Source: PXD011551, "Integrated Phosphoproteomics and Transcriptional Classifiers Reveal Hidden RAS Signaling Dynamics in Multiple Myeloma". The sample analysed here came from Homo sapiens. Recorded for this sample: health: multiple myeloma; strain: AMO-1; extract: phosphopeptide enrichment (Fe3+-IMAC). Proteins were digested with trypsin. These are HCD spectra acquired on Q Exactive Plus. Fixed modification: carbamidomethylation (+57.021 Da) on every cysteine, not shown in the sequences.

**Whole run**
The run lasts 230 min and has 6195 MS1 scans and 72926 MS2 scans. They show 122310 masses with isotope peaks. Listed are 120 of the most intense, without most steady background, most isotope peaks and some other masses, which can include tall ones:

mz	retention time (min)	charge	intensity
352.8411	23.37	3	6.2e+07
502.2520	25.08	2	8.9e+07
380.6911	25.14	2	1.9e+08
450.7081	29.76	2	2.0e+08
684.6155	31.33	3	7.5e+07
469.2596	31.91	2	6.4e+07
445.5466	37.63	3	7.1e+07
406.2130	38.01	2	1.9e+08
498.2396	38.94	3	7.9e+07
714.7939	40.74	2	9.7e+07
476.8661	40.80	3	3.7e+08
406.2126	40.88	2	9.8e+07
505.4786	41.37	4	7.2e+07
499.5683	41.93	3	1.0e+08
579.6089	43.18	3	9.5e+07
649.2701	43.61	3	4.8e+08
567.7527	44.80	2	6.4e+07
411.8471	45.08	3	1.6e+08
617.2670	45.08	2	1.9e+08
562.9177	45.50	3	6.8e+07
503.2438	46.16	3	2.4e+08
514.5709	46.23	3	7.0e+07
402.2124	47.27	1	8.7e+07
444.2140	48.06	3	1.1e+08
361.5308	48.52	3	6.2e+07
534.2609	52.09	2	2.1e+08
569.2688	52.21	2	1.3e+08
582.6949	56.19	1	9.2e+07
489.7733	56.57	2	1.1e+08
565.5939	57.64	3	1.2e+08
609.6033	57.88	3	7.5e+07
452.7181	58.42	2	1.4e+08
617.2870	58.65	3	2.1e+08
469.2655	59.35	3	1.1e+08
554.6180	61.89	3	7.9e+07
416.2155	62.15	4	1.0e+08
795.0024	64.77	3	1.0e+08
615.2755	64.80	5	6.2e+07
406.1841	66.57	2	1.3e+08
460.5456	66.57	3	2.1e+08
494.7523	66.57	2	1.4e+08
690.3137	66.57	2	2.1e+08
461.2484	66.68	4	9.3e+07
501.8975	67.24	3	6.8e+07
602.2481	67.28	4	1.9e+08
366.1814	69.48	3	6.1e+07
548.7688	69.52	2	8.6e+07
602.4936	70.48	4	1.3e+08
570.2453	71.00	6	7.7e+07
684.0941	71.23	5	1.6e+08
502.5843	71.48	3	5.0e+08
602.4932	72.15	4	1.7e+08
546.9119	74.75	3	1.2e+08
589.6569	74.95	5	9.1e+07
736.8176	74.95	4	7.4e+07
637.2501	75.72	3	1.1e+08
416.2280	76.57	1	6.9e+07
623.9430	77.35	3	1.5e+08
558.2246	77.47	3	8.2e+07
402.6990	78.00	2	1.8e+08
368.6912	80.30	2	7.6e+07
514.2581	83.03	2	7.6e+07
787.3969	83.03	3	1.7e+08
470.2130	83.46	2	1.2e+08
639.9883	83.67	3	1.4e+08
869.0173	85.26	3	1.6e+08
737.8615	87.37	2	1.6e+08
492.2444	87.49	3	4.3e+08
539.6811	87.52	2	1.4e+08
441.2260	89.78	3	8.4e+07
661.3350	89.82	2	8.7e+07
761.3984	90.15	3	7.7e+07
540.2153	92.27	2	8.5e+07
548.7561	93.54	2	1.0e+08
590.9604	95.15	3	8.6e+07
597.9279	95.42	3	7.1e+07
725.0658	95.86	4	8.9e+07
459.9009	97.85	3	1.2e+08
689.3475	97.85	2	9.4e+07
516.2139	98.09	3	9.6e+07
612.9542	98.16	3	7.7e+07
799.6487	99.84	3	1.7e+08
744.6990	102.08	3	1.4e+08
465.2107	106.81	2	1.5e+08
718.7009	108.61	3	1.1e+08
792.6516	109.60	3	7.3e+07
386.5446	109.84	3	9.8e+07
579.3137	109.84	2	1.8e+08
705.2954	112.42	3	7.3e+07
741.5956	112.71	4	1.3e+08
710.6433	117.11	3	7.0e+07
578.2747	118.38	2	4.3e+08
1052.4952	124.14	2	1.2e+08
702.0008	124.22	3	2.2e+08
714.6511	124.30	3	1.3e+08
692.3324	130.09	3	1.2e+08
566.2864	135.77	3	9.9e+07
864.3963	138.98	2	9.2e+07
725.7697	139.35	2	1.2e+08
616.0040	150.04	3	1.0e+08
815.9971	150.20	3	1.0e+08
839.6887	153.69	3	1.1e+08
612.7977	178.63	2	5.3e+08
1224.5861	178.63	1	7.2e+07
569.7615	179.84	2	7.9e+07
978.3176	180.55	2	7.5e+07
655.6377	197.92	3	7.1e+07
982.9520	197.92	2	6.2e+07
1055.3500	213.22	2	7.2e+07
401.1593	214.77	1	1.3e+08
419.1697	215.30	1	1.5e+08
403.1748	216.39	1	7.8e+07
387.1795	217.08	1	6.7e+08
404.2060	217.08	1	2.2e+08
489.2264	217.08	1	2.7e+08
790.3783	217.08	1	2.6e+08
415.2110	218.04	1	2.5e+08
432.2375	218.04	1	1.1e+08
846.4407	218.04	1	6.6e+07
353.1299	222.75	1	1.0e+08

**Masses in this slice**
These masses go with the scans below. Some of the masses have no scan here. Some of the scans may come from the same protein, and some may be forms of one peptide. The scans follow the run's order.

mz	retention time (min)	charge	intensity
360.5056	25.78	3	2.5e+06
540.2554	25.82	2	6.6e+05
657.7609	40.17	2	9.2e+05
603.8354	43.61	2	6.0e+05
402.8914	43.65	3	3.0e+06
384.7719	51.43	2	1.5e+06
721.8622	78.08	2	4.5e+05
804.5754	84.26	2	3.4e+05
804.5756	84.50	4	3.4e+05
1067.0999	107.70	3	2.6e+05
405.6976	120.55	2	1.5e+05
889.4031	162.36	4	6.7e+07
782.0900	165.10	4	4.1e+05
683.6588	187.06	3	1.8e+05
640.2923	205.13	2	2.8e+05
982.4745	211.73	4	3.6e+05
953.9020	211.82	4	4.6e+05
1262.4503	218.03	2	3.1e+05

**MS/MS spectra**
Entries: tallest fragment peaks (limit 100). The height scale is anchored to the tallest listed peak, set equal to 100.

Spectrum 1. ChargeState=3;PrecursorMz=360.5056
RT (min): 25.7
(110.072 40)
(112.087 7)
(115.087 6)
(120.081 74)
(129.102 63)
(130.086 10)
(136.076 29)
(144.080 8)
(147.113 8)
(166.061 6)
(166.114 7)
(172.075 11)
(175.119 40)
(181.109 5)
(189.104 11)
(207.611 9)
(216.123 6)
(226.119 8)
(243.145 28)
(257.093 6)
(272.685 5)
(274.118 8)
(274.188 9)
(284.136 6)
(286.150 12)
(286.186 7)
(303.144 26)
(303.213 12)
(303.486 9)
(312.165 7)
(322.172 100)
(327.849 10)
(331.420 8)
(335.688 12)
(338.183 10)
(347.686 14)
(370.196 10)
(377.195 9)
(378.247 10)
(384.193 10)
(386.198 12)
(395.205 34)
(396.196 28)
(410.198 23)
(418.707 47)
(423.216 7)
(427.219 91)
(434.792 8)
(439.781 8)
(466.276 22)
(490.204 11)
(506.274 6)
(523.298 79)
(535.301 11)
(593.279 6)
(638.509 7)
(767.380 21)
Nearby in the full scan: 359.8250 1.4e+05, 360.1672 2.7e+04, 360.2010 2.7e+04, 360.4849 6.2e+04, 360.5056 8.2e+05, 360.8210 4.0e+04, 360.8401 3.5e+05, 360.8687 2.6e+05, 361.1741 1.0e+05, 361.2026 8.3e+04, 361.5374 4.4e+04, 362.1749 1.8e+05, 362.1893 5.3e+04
Rank 1: KNS(ph)FGYRK, probability 99%
Source protein: La-related protein 4B (LARP4B, Q92615)
Matched peaks:
112.087	imm. R-NH3
120.081	imm. F
129.102	y1-H2O+
130.086	y1-NH3+
136.076	imm. Y
147.113	y1+
226.119	b2-NH3+
243.145	b2+
286.186	y2-NH3+
303.213	y2+
312.165	b3-H3PO4+
327.849	p-H3PO4+++
335.688	y5++
370.196	y6-H3PO4++
377.195	internal-GYR
427.219	y7-H3PO4++
466.276	y3+
506.274	y4-NH3+
523.298	y4+

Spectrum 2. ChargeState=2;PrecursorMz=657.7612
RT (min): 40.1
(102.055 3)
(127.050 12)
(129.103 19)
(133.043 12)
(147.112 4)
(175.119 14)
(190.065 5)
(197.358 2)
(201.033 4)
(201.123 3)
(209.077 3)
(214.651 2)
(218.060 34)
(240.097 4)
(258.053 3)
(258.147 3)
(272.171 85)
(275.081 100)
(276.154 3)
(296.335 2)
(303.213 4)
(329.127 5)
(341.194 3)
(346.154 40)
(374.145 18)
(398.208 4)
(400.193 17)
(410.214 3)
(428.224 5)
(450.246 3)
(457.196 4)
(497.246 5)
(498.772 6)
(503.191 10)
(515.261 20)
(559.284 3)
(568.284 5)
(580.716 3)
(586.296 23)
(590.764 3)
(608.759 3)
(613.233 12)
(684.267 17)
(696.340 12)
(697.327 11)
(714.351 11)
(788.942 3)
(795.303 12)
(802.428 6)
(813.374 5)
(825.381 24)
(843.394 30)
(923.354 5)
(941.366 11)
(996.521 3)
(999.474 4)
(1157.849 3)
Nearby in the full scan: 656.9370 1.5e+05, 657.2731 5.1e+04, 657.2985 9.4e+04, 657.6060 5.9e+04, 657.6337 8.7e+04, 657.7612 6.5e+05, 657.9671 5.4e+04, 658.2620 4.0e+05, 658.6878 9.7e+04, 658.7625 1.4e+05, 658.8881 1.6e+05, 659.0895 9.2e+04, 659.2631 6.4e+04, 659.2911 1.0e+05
Rank 1: CGGVEQASSS(ph)PR, probability 98%
Source protein: Zinc finger MYM-type protein 4 (ZMYM4, Q5VZL5)
Matched peaks:
102.055	imm. E
133.043	a1+
175.119	y1+
190.065	a2+
218.060	b2+
272.171	y2+
275.081	b3+
341.194	y3-H3PO4+
346.154	a4+
374.145	b4+
428.224	y4-H3PO4+
503.191	b5+
515.261	y5-H3PO4+
586.296	y6-H3PO4+
613.233	y5+
684.267	y6+
714.351	y7-H3PO4+
795.303	y7-NH3+
843.394	y8-H3PO4+
923.354	y8-H2O+
941.366	y8+
999.474	y10-H3PO4+

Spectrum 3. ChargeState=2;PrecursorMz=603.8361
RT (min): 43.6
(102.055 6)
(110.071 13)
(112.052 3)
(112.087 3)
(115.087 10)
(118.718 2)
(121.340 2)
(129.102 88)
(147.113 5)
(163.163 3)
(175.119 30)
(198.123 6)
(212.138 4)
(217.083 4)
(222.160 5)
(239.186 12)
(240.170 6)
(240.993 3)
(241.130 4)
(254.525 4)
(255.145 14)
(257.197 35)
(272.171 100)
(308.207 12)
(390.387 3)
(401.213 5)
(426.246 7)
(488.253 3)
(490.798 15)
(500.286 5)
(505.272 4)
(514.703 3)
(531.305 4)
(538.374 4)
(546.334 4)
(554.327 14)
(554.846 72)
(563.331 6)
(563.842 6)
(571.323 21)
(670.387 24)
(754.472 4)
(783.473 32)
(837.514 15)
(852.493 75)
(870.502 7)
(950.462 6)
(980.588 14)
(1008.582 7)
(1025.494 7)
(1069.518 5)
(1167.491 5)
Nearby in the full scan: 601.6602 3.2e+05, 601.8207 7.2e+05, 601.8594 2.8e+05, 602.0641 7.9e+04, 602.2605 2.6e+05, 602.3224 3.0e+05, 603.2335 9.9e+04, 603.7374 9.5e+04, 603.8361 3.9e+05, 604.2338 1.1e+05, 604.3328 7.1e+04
Rank 1: KKS(ph)IVAVEPR, probability 99%
Source protein: Zinc finger MYM-type protein 4 (ZMYM4, Q5VZL5)
Matched peaks:
102.055	imm. E
112.087	imm. R-NH3
175.119	y1+
239.186	b2-H2O+
240.170	b2-NH3+
255.145	y2-NH3+
257.197	b2+
272.171	y2+
401.213	y3+
490.798	y9-H3PO4++
500.286	y4+
538.374	b5-H3PO4+
554.846	p-H3PO4++
571.323	y5+
670.387	y6+
783.473	y7+
837.514	b8-H3PO4+
852.493	y8-H3PO4+
950.462	y8+
980.588	y9-H3PO4+

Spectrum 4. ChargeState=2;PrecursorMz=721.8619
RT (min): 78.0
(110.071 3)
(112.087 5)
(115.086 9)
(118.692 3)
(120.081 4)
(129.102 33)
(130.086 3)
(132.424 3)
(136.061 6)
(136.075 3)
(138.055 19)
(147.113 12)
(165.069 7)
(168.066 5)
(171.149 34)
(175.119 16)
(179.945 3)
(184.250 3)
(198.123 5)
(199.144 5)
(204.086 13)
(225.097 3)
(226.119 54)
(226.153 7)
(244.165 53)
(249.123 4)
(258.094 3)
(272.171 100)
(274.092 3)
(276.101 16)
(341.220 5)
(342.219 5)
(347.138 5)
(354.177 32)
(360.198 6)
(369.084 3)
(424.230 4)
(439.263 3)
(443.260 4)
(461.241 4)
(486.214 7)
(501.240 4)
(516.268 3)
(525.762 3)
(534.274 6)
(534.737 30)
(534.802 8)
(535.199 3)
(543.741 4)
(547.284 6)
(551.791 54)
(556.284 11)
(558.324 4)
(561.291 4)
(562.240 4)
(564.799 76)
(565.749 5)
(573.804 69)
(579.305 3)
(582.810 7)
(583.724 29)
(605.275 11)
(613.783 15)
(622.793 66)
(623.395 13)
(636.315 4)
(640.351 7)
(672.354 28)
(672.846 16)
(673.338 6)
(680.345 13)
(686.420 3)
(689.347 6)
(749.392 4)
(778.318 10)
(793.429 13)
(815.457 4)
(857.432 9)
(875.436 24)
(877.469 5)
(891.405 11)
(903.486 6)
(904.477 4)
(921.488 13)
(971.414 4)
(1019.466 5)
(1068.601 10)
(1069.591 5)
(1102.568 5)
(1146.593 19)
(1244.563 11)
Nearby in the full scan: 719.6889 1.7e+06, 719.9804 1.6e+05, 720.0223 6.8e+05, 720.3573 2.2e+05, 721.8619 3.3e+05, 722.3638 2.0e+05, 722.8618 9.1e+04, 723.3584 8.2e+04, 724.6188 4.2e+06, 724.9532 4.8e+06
Rank 1: VVPQQITHTS(ph)PR, probability 75%; or VVPQQIT(ph)HTSPR, probability 15%; or VVPQQITHT(ph)SPR, probability 5%
Source protein: Histone deacetylase complex subunit SAP130 (SAP130, Q9H0E3)
Matched peaks for the first candidate:
110.071	imm. H
112.087	imm. R-NH3
171.149	a2+
175.119	y1+
199.144	b2+
272.171	y2+
354.177	internal-PQQ
565.749	y9-NH3++
573.804	y10-H3PO4++
579.305	y5-H3PO4+
613.783	y10-H2O++
622.793	y10++
680.345	y6-H3PO4+
778.318	y6+
793.429	y7-H3PO4+
891.405	y7+
921.488	y8-H3PO4+
1019.466	y8+
1146.593	y10-H3PO4+
1244.563	y10+

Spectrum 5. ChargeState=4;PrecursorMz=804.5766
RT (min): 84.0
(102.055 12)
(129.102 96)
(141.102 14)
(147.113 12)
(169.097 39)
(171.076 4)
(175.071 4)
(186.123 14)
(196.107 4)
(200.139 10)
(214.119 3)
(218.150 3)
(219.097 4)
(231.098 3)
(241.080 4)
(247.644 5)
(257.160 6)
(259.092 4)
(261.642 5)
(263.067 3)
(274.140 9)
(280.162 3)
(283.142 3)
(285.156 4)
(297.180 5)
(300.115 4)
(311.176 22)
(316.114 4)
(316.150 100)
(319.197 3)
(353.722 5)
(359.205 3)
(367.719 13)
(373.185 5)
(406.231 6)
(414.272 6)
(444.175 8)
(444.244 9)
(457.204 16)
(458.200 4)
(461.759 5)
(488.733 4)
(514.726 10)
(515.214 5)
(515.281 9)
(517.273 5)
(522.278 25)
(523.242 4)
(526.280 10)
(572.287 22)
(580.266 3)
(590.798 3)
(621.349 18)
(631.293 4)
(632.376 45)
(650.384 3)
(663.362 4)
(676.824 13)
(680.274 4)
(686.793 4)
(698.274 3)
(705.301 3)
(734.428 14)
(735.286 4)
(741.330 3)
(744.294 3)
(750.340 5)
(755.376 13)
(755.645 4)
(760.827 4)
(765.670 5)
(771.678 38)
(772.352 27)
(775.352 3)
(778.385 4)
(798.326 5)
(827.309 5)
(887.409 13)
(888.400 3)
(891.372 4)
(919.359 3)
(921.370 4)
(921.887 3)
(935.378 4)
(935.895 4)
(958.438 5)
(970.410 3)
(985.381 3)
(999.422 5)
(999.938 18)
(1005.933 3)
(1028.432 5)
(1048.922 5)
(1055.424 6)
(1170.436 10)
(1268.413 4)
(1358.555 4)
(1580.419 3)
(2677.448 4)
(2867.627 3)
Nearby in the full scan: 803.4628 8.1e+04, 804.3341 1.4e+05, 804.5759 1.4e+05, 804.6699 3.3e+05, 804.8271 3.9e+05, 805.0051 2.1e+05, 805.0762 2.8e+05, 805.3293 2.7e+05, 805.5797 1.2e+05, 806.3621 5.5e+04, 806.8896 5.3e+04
Rank 1: KQQHVISTEEGDM(ox)MET(ph)NST(ph)DDEKSTAK, probability 50%; or KQQHVISTEEGDM(ox)METNS(ph)T(ph)DDEKSTAK, probability 40%; or KQQHVISTEEGDM(ox)MET(ph)NS(ph)TDDEKSTAK, probability 5%
Source protein: Histone deacetylase complex subunit SAP130 (SAP130, Q9H0E3)
Matched peaks for the first candidate:
102.055	imm. E
129.102	y1-H2O+
147.113	y1+
200.139	y2-H2O+
218.150	y2+
257.160	b2+
261.642	b4++
311.176	b5++
316.114	internal-EEG
319.197	y3+
359.205	b6-NH3++
367.719	b6++
406.231	y4+
461.759	b8++
488.733	y9-H3PO4++
517.273	b9-H2O++
522.278	b4+
526.280	b9++
590.798	b10++
621.349	b5+
663.362	y6+
676.824	b12++
734.428	b6+
741.330	b13-H2O++
744.294	y13-H3PO4++
750.340	b13++
778.385	y7+
1358.555	y12-H3PO4+

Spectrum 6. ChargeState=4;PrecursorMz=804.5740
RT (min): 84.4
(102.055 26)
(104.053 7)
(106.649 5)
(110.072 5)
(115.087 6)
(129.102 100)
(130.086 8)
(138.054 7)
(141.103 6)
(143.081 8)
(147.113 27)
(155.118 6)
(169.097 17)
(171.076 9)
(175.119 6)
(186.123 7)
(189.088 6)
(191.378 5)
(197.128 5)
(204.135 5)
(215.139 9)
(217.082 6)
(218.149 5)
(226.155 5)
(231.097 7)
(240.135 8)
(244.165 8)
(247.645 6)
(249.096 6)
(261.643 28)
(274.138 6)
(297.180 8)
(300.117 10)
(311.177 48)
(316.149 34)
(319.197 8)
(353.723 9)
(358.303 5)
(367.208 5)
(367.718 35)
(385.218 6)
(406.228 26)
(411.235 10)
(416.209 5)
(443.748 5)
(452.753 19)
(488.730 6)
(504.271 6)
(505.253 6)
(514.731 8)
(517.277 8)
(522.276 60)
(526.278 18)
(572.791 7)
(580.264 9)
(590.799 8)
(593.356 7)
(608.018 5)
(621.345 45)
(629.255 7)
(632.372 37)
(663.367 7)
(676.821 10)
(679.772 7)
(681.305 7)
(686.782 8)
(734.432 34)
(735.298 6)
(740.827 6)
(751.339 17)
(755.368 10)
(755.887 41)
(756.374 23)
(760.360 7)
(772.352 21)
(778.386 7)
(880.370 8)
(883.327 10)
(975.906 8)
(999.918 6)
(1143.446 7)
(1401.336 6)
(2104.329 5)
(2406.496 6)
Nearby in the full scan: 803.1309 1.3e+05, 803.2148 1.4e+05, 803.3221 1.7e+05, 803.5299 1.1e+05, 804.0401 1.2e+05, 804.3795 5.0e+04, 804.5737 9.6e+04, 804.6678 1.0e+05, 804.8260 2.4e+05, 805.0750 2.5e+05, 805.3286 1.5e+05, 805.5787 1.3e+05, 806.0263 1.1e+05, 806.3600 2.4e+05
Rank 1: KQQHVISTEEGDM(ox)METNS(ph)T(ph)DDEKSTAK, probability 95%
Source protein: Histone deacetylase complex subunit SAP130 (SAP130, Q9H0E3)
Matched peaks:
102.055	imm. E
104.053	imm. M
110.072	imm. H
129.102	y1-H2O+
130.086	y1-NH3+
147.113	y1+
171.076	internal-ST-H2O
189.088	internal-ST
218.149	y2+
231.097	internal-TE
240.135	b2-NH3+
261.643	b4++
311.177	b5++
319.197	y3+
367.208	b3-H2O+
367.718	b6++
385.218	b3+
406.228	y4+
411.235	b7++
452.753	b8-H2O++
488.730	y9-H3PO4++
504.271	b4-H2O+
505.253	b4-NH3+
517.277	b9-H2O++
522.276	b4+
526.278	b9++
590.799	b10++
621.345	b5+
629.255	y11-H3PO4++
663.367	y6+
676.821	b12++
679.772	y12-H3PO4++
734.432	b6+
778.386	y7+
880.370	b15++
883.327	y15-H3PO4++
1143.446	y10-H3PO4+

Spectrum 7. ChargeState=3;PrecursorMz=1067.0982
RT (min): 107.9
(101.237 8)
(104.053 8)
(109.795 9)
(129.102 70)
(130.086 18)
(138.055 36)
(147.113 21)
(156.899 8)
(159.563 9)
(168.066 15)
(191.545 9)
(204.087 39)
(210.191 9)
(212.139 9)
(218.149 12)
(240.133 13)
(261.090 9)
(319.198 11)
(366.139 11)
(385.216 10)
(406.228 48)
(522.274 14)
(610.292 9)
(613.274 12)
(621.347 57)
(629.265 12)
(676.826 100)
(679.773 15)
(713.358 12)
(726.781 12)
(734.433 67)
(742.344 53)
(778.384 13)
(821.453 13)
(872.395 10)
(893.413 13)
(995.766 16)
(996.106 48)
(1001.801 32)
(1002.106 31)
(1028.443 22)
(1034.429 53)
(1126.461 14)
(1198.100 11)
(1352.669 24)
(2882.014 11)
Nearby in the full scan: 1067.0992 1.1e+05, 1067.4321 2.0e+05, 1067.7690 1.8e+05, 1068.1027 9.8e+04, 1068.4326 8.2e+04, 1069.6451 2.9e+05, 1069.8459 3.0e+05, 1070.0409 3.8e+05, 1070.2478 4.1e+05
Rank 1: KQQHVISTEEGDMMETNS(ph)T(ph)DDEKSTAK, probability 35%; or KQQHVISTEEGDMMET(ph)NS(ph)TDDEKSTAK, probability 35%; or KQQHVISTEEGDMMET(ph)NST(ph)DDEKSTAK, probability 30%
Source protein: Histone deacetylase complex subunit SAP130 (SAP130, Q9H0E3)
Matched peaks for the first candidate:
104.053	imm. M
129.102	y1-H2O+
130.086	y1-NH3+
147.113	y1+
218.149	y2+
240.133	b2-NH3+
261.090	internal-ME
319.198	y3+
385.216	b3+
406.228	y4+
522.274	b4+
621.347	b5+
629.265	y11-H3PO4++
676.826	b12++
679.773	y12-H3PO4++
734.433	b6+
742.344	b13++
778.384	y7+
821.453	b7+
872.395	b15++
893.413	y8+
1034.429	p-H3PO4+++
1352.669	b12+

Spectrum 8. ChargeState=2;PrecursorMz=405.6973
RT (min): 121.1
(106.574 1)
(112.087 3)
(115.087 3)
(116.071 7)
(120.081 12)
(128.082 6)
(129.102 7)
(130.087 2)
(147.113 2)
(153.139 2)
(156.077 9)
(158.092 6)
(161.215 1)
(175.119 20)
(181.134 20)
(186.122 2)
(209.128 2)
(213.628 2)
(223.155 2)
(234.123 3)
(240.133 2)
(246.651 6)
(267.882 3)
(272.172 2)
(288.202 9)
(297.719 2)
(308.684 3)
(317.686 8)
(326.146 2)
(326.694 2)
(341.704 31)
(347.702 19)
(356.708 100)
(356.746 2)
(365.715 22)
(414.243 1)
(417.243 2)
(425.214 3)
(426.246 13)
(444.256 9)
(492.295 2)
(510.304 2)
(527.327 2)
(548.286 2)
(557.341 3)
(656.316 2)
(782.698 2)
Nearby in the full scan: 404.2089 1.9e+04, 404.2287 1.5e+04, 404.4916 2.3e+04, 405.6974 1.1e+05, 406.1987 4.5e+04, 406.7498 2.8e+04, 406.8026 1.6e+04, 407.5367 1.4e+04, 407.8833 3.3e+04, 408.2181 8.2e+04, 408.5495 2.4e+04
Rank 1: KGT(ph)PTAR, probability 30%
Source protein: Proapoptotic nucleolar protein 1 (PANO1, I0J062), if the peptide is right
Matched peaks:
112.087	imm. R-NH3
158.092	y1-NH3+
175.119	y1+
186.122	b2+
213.628	y4-H2O++
356.708	p-H3PO4++
426.246	y4-H2O+
444.256	y4+

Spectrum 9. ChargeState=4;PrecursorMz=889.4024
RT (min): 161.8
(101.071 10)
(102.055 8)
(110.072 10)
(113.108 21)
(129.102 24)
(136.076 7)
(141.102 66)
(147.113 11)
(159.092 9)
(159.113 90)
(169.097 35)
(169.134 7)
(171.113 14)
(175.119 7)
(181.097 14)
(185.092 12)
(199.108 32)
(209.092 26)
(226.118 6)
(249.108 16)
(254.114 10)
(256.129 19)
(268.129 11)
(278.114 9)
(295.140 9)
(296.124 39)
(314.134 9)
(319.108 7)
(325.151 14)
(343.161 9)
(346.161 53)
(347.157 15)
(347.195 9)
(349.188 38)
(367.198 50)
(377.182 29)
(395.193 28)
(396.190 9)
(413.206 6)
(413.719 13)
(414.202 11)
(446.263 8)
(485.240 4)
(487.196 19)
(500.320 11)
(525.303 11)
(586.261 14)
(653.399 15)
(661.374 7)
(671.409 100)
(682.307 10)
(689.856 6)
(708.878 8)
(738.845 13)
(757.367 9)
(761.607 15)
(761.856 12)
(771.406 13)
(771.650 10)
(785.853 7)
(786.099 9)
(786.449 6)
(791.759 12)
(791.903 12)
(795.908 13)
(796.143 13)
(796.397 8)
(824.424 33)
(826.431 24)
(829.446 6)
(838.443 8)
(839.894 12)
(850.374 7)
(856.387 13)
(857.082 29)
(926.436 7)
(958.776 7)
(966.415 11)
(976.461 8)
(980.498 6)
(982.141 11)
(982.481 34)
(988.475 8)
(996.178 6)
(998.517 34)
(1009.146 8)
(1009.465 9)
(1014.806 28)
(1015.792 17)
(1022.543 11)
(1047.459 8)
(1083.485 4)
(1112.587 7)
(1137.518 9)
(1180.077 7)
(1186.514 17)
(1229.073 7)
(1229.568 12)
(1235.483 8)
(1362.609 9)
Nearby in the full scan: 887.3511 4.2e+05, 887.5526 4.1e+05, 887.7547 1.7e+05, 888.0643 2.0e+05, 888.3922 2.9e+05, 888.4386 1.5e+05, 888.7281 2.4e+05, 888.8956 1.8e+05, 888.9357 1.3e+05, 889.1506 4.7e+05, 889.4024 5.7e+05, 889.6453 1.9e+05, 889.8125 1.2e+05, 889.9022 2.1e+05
Rank 1: EPSVPASCAVSATYERS(ph)PS(ph)PAHLPDDPKVAEK as its M+2 isotope, probability 40%; or EPSVPASCAVS(ph)ATYERSPS(ph)PAHLPDDPKVAEK as its M+2 isotope, probability 10%; or EPSVPASCAVS(ph)ATYERS(ph)PSPAHLPDDPKVAEK as its M+2 isotope, probability 10%
Source protein: La-related protein 4B (LARP4B, Q92615), if the peptide is right
Matched peaks for the first candidate:
102.055	a1+
110.072	imm. H
129.102	y1-H2O+
136.076	imm. Y
147.113	y1+
199.108	a2+
209.092	b2-H2O+
256.129	internal-PAS
296.124	b3-H2O+
314.134	b3+
319.108	internal-ASC
347.195	y3+
395.193	b4-H2O+
413.206	b4+
446.263	y4+
487.196	internal-PASCA
525.303	internal-PKVAE
653.399	y6-H2O+
671.409	y6+
708.878	y13++
786.449	y7+
791.903	y15-H3PO4++
980.498	y9-H2O+
998.517	y9+
1047.459	y28+++
1229.073	b23-H3PO4++
1229.568	b23-H3PO4++ isotope

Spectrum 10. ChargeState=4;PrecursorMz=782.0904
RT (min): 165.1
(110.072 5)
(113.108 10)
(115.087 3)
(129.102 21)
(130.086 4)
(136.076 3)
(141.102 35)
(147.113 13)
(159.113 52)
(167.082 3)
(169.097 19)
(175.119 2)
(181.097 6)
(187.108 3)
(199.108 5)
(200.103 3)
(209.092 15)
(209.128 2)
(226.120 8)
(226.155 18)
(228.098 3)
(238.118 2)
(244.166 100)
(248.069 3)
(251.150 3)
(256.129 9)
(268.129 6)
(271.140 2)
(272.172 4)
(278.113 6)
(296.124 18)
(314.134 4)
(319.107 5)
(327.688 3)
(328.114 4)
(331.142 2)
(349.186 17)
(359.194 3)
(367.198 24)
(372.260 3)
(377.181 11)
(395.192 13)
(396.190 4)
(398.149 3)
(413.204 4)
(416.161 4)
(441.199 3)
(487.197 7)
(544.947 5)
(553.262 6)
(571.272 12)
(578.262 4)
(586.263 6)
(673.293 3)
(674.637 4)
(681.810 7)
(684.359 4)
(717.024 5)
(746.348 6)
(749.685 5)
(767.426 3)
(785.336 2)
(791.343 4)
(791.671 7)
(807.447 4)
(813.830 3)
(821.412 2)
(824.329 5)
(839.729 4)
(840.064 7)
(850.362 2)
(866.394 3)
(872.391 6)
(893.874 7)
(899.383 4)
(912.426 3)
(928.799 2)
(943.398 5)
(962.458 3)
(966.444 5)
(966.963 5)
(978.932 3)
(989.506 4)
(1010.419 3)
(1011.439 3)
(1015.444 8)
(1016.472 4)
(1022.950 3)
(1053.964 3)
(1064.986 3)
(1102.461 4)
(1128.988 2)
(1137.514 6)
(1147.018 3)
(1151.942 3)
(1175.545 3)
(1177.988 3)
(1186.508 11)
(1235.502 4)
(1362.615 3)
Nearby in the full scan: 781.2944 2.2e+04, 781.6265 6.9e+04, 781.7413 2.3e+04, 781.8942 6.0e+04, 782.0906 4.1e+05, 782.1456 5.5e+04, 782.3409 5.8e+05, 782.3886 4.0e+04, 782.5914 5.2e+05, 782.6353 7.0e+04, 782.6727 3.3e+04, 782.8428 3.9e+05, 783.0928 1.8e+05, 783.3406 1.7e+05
Rank 1: EPSVPASCAVSATYERS(ph)PS(ph)PAHLPDDPK, probability 40%; or EPSVPASCAVS(ph)ATYERS(ph)PSPAHLPDDPK, probability 15%; or EPSVPASCAVS(ph)ATYERSPS(ph)PAHLPDDPK, probability 10%; or EPSVPASCAVSAT(ph)YERS(ph)PSPAHLPDDPK, probability 5%
Source protein: La-related protein 4B (LARP4B, Q92615), if the peptide is right
Matched peaks for the first candidate:
110.072	imm. H
129.102	y1-H2O+
130.086	y1-NH3+
136.076	imm. Y
147.113	y1+
199.108	a2+
209.092	b2-H2O+
226.155	y2-H2O+
238.118	internal-PAS-H2O
244.166	y2+
256.129	internal-PAS
296.124	b3-H2O+
314.134	b3+
319.107	internal-ASC
328.114	internal-PDD
331.142	internal-CAV
359.194	y3+
395.192	b4-H2O+
413.204	b4+
416.161	internal-PASC
441.199	internal-LPDD
487.197	internal-PASCA
553.262	y5-H2O+
571.272	y5+
586.263	internal-PASCAV
684.359	y6+
821.412	y7+
899.383	b9+
989.506	y9+
1015.444	y18-H3PO4++
1064.986	y19-H3PO4++

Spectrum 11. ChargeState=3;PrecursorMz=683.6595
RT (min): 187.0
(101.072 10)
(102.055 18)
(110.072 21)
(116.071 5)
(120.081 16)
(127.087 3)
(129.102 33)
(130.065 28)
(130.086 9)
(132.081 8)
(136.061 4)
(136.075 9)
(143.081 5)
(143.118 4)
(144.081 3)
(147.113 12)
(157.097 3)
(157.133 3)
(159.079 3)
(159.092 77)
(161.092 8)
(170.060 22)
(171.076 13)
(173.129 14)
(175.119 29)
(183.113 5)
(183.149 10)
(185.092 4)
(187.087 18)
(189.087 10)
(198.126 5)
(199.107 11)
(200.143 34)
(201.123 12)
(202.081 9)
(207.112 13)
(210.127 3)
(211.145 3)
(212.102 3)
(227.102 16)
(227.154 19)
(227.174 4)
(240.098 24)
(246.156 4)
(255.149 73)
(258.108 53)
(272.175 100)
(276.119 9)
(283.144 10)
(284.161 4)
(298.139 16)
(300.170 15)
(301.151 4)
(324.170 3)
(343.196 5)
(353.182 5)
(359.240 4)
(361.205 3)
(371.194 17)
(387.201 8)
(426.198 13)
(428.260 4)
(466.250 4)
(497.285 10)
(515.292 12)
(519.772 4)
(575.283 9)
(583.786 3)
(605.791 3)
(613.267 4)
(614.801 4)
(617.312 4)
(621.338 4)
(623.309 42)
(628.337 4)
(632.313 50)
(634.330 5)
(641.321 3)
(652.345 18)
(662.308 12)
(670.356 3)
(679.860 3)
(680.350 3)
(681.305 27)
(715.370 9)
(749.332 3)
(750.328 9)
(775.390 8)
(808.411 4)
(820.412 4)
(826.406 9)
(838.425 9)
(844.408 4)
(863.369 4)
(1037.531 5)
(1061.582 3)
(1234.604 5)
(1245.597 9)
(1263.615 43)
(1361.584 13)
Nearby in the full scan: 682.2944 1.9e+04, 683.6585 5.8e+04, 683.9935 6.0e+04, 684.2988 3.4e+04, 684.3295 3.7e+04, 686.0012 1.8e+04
Rank 1: WLSTSIPEAQWHSS(ph)LAR, probability 70%; or WLSTSIPEAQWHS(ph)SLAR, probability 25%
Source protein: Fatty acid synthase (FASN, P49327)
Matched peaks for the first candidate:
101.072	imm. Q
102.055	imm. E
110.072	imm. H
159.092	imm. W
175.119	y1+
246.156	y2+
258.108	internal-STS-H2O
272.175	a2+
276.119	internal-STS
298.139	internal-PEA
300.170	b2+
359.240	y3+
387.201	b3+
426.198	internal-PEAQ
428.260	y4-H3PO4+
515.292	y5-H3PO4+
575.283	b5+
583.786	y10-H3PO4++
613.267	y5+
632.313	y11-H3PO4++
670.356	b6-H2O+
681.305	y11++
749.332	internal-PEAQWH
750.328	y6+
826.406	y15-H3PO4++
838.425	y7-H3PO4+
1037.531	y9-H3PO4+
1263.615	y11-H3PO4+

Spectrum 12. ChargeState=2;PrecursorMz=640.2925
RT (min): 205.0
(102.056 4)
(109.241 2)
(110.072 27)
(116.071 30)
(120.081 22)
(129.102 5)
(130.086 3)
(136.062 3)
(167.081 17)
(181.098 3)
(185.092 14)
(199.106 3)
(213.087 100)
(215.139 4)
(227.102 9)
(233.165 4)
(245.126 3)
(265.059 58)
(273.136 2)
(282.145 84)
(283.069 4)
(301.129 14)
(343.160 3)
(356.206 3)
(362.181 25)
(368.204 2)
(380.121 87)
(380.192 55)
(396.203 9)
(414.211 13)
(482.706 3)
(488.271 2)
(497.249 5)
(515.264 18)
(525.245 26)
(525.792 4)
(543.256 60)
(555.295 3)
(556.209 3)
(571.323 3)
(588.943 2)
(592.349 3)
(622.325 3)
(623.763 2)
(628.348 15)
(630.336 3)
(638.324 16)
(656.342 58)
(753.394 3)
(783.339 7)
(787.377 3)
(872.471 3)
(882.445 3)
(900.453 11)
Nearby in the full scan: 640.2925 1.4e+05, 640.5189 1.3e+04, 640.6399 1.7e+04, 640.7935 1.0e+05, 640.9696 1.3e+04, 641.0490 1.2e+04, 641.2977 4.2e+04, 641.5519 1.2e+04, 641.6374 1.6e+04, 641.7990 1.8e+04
Rank 1: ELHYLPFPS(ph)P, probability 99%
Source protein: Melanoregulin (MREG, Q8N565)
Matched peaks:
102.056	a1+
110.072	imm. H
116.071	y1+
120.081	imm. F
185.092	y2-H3PO4+
215.139	a2+
245.126	internal-PF
265.059	y2-H2O+
273.136	internal-HY-CO
282.145	y3-H3PO4+
283.069	y2+
301.129	internal-HY
362.181	b3-H2O+
380.121	y3+
380.192	b3+
414.211	internal-LHY
515.264	a4+
525.245	b4-H2O+
543.256	b4+
628.348	a5+
638.324	b5-H2O+
656.342	b5+
753.394	b6+
872.471	a7+
882.445	b7-H2O+
900.453	b7+

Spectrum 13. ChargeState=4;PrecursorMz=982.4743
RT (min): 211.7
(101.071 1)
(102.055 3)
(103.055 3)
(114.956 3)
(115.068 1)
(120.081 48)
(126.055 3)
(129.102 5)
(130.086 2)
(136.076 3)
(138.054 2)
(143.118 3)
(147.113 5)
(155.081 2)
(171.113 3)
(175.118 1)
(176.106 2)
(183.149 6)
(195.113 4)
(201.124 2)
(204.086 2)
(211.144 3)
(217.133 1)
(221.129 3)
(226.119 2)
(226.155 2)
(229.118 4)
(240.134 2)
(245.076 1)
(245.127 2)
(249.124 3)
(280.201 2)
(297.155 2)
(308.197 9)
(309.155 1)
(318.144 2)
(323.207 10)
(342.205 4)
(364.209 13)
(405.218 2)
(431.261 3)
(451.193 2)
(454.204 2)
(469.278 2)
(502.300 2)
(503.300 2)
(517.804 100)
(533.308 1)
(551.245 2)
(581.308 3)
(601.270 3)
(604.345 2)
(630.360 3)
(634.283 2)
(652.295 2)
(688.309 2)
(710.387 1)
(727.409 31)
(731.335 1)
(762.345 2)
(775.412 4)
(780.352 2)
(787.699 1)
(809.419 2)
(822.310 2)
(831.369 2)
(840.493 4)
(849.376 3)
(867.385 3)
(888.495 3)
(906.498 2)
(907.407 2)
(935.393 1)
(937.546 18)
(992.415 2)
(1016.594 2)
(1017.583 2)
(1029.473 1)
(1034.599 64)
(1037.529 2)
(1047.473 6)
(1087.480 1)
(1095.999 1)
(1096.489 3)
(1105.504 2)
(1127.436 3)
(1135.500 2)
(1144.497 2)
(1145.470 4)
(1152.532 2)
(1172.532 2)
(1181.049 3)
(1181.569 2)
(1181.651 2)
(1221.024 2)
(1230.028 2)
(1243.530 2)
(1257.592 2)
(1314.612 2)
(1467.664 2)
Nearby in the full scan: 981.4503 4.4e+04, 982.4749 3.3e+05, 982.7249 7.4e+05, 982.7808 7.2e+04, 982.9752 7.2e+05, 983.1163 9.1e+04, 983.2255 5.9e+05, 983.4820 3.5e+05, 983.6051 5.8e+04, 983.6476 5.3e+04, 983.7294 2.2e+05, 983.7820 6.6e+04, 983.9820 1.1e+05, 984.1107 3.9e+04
Rank 1: FTSSQTQSPT(ph)PPKPPS(ph)PSFELGLSSFPPLPGAAGNLK, probability 50%; or FTSSQTQS(ph)PTPPKPPS(ph)PSFELGLSSFPPLPGAAGNLK, probability 20%; or FTSSQTQSPT(ph)PPKPPSPS(ph)FELGLSSFPPLPGAAGNLK, probability 10%; or FTSSQTQSPTPPKPPS(ph)PS(ph)FELGLSSFPPLPGAAGNLK, probability 10%
Source protein: La-related protein 4B (LARP4B, Q92615)
Matched peaks for the first candidate:
101.071	imm. Q
102.055	imm. E
120.081	imm. F
129.102	y1-H2O+
130.086	y1-NH3+
143.118	internal-LG-CO
147.113	y1+
155.081	internal-PG
171.113	internal-LG
183.149	internal-PL-CO
195.113	internal-PP
201.124	internal-LS
211.144	internal-PL
217.133	internal-FP-CO
221.129	a2+
226.119	internal-PGA
226.155	internal-PK
245.127	internal-FP
249.124	b2+
297.155	internal-PGAA
308.197	internal-PPL
318.144	b3-H2O+
323.207	internal-PPK
364.209	y8++
431.261	y4+
469.278	y10++
502.300	y5+
517.804	y11++
533.308	internal-PPLPGA
551.245	b5+
630.360	y7+
634.283	b6-H2O+
652.295	b6+
710.387	y8-NH3+
727.409	y8+
762.345	b7-H2O+
780.352	b7+
840.493	y9+
849.376	b8-H2O+
867.385	b8+
937.546	y10+
1034.599	y11+
1047.473	b10-H3PO4+
1095.999	b20-H3PO4++
1127.436	b10-H2O+
1152.532	b21-H3PO4++
1181.049	b22-H3PO4++
1221.024	b22-H2O++
1230.028	b22++
1467.664	b13+

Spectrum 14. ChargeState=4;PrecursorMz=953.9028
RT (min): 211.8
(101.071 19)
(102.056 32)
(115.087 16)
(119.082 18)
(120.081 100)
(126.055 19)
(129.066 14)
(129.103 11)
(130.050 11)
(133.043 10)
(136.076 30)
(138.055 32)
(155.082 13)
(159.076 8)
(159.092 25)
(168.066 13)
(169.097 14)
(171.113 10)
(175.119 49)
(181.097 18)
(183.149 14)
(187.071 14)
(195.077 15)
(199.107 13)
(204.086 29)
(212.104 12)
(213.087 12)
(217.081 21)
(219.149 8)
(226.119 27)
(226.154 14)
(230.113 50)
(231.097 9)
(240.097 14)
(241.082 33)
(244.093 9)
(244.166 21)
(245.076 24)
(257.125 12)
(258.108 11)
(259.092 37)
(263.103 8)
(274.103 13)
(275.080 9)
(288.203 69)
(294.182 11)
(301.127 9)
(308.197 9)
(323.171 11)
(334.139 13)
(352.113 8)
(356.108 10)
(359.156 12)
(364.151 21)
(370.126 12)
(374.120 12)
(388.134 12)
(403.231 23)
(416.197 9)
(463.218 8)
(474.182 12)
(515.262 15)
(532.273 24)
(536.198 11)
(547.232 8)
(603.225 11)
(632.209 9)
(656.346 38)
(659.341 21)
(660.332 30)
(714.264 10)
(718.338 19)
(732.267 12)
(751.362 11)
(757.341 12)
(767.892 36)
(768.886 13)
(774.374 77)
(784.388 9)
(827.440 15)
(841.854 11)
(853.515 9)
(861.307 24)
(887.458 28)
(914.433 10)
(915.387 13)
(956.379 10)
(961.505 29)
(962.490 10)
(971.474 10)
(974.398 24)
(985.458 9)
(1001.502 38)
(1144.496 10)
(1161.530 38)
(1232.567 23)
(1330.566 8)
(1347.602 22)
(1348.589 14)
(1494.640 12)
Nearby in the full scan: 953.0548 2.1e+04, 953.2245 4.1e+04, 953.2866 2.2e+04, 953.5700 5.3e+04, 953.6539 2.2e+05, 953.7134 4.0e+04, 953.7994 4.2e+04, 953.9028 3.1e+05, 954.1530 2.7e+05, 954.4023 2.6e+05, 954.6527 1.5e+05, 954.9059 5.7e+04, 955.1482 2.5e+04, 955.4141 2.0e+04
Rank 1: TQEDEEEISTS(ph)PGVSEFVSDAFDACNLNQEDLR as its M+1 isotope, probability 65%; or TQEDEEEISTSPGVS(ph)EFVSDAFDACNLNQEDLR as its M+1 isotope, probability 10%; or TQEDEEEIS(ph)TSPGVSEFVSDAFDACNLNQEDLR as its M+1 isotope, probability 10%; or TQEDEEEIST(ph)SPGVSEFVSDAFDACNLNQEDLR as its M+1 isotope, probability 5%
Source protein: Synapse-associated protein 1 (SYAP1, Q96A49)
Matched peaks for the first candidate:
101.071	imm. Q
102.056	imm. E
120.081	imm. F
133.043	imm. C(cam)
175.119	y1+
212.104	b2-H2O+
213.087	b2-NH3+
230.113	b2+
274.103	internal-SDA
288.203	y2+
334.139	internal-DAF
356.108	internal-EDE-H2O
359.156	b3+
364.151	internal-SEF
370.126	internal-EEE-H2O
374.120	internal-EDE
388.134	internal-EEE
403.231	y3+
463.218	internal-VSEF
474.182	b4+
532.273	y4+
603.225	b5+
660.332	y5+
714.264	b6-H2O+
732.267	b6+
757.341	y6-NH3+
774.374	y6+
861.307	b7+
887.458	y7+
956.379	b8-H2O+
974.398	b8+
1001.502	y8+
1144.496	y9-NH3+
1161.530	y9+
1232.567	y10+
1330.566	y11-NH3+
1347.602	y11+

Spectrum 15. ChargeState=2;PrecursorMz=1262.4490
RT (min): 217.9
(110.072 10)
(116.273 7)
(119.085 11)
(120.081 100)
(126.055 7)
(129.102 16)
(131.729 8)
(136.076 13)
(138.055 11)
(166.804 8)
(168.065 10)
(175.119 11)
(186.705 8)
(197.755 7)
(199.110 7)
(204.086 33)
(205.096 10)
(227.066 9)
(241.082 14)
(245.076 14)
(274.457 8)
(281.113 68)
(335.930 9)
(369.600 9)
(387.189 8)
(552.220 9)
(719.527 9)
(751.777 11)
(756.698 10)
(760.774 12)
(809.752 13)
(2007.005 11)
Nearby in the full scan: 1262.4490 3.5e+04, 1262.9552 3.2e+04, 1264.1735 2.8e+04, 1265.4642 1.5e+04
Rank 1: unknown

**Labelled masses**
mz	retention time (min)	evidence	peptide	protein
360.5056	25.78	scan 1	KNS(ph)FGYRK	LARP4B
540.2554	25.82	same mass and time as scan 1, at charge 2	KNS(ph)FGYRK	LARP4B
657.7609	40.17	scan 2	CGGVEQASSS(ph)PR	ZMYM4
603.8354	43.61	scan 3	KKS(ph)IVAVEPR	ZMYM4
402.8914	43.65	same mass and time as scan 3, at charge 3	KKS(ph)IVAVEPR	ZMYM4
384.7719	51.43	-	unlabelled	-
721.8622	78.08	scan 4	VVPQQITHTS(ph)PR (site uncertain)	SAP130
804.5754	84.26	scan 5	KQQHVISTEEGDM(ox)MET(ph)NST(ph)DDEKSTAK (site uncertain)	SAP130
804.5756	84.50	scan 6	KQQHVISTEEGDM(ox)METNS(ph)T(ph)DDEKSTAK	SAP130
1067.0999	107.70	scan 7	KQQHVISTEEGDMMETNS(ph)T(ph)DDEKSTAK (site uncertain)	SAP130
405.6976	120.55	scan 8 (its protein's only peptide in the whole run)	KGT(ph)PTAR (only a guess)	PANO1, if the peptide is right (rests on one peptide)
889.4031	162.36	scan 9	EPSVPASCAVSATYERS(ph)PS(ph)PAHLPDDPKVAEK as its M+2 isotope (only a guess)	LARP4B, if the peptide is right
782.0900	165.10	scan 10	EPSVPASCAVSATYERS(ph)PS(ph)PAHLPDDPK (only a guess)	LARP4B, if the peptide is right
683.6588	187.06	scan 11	WLSTSIPEAQWHSS(ph)LAR (site uncertain)	FASN
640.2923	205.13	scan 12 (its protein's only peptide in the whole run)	ELHYLPFPS(ph)P	MREG (rests on one peptide)
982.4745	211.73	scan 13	FTSSQTQSPT(ph)PPKPPS(ph)PSFELGLSSFPPLPGAAGNLK (site uncertain)	LARP4B
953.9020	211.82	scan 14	TQEDEEEISTS(ph)PGVSEFVSDAFDACNLNQEDLR as its M+1 isotope (site uncertain)	SYAP1
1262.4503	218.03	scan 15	unlabelled	-

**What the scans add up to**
- Scans 1 and 13: 2 peptides of La-related protein 4B (LARP4B, Q92615). These scans cover residues 496-503 and 509-545 of its 738 residues. Scans 9 and 10 may belong here too.
- Scans 2 and 3: 2 peptides of Zinc finger MYM-type protein 4 (ZMYM4, Q5VZL5). These scans cover residues 1179-1188 and 1232-1243 of its 1548 residues.
- Scans 4, 5, 6 and 7: 2 peptides of Histone deacetylase complex subunit SAP130 (SAP130, Q9H0E3). These scans cover residues 433-444 and 838-864 of its 1048 residues.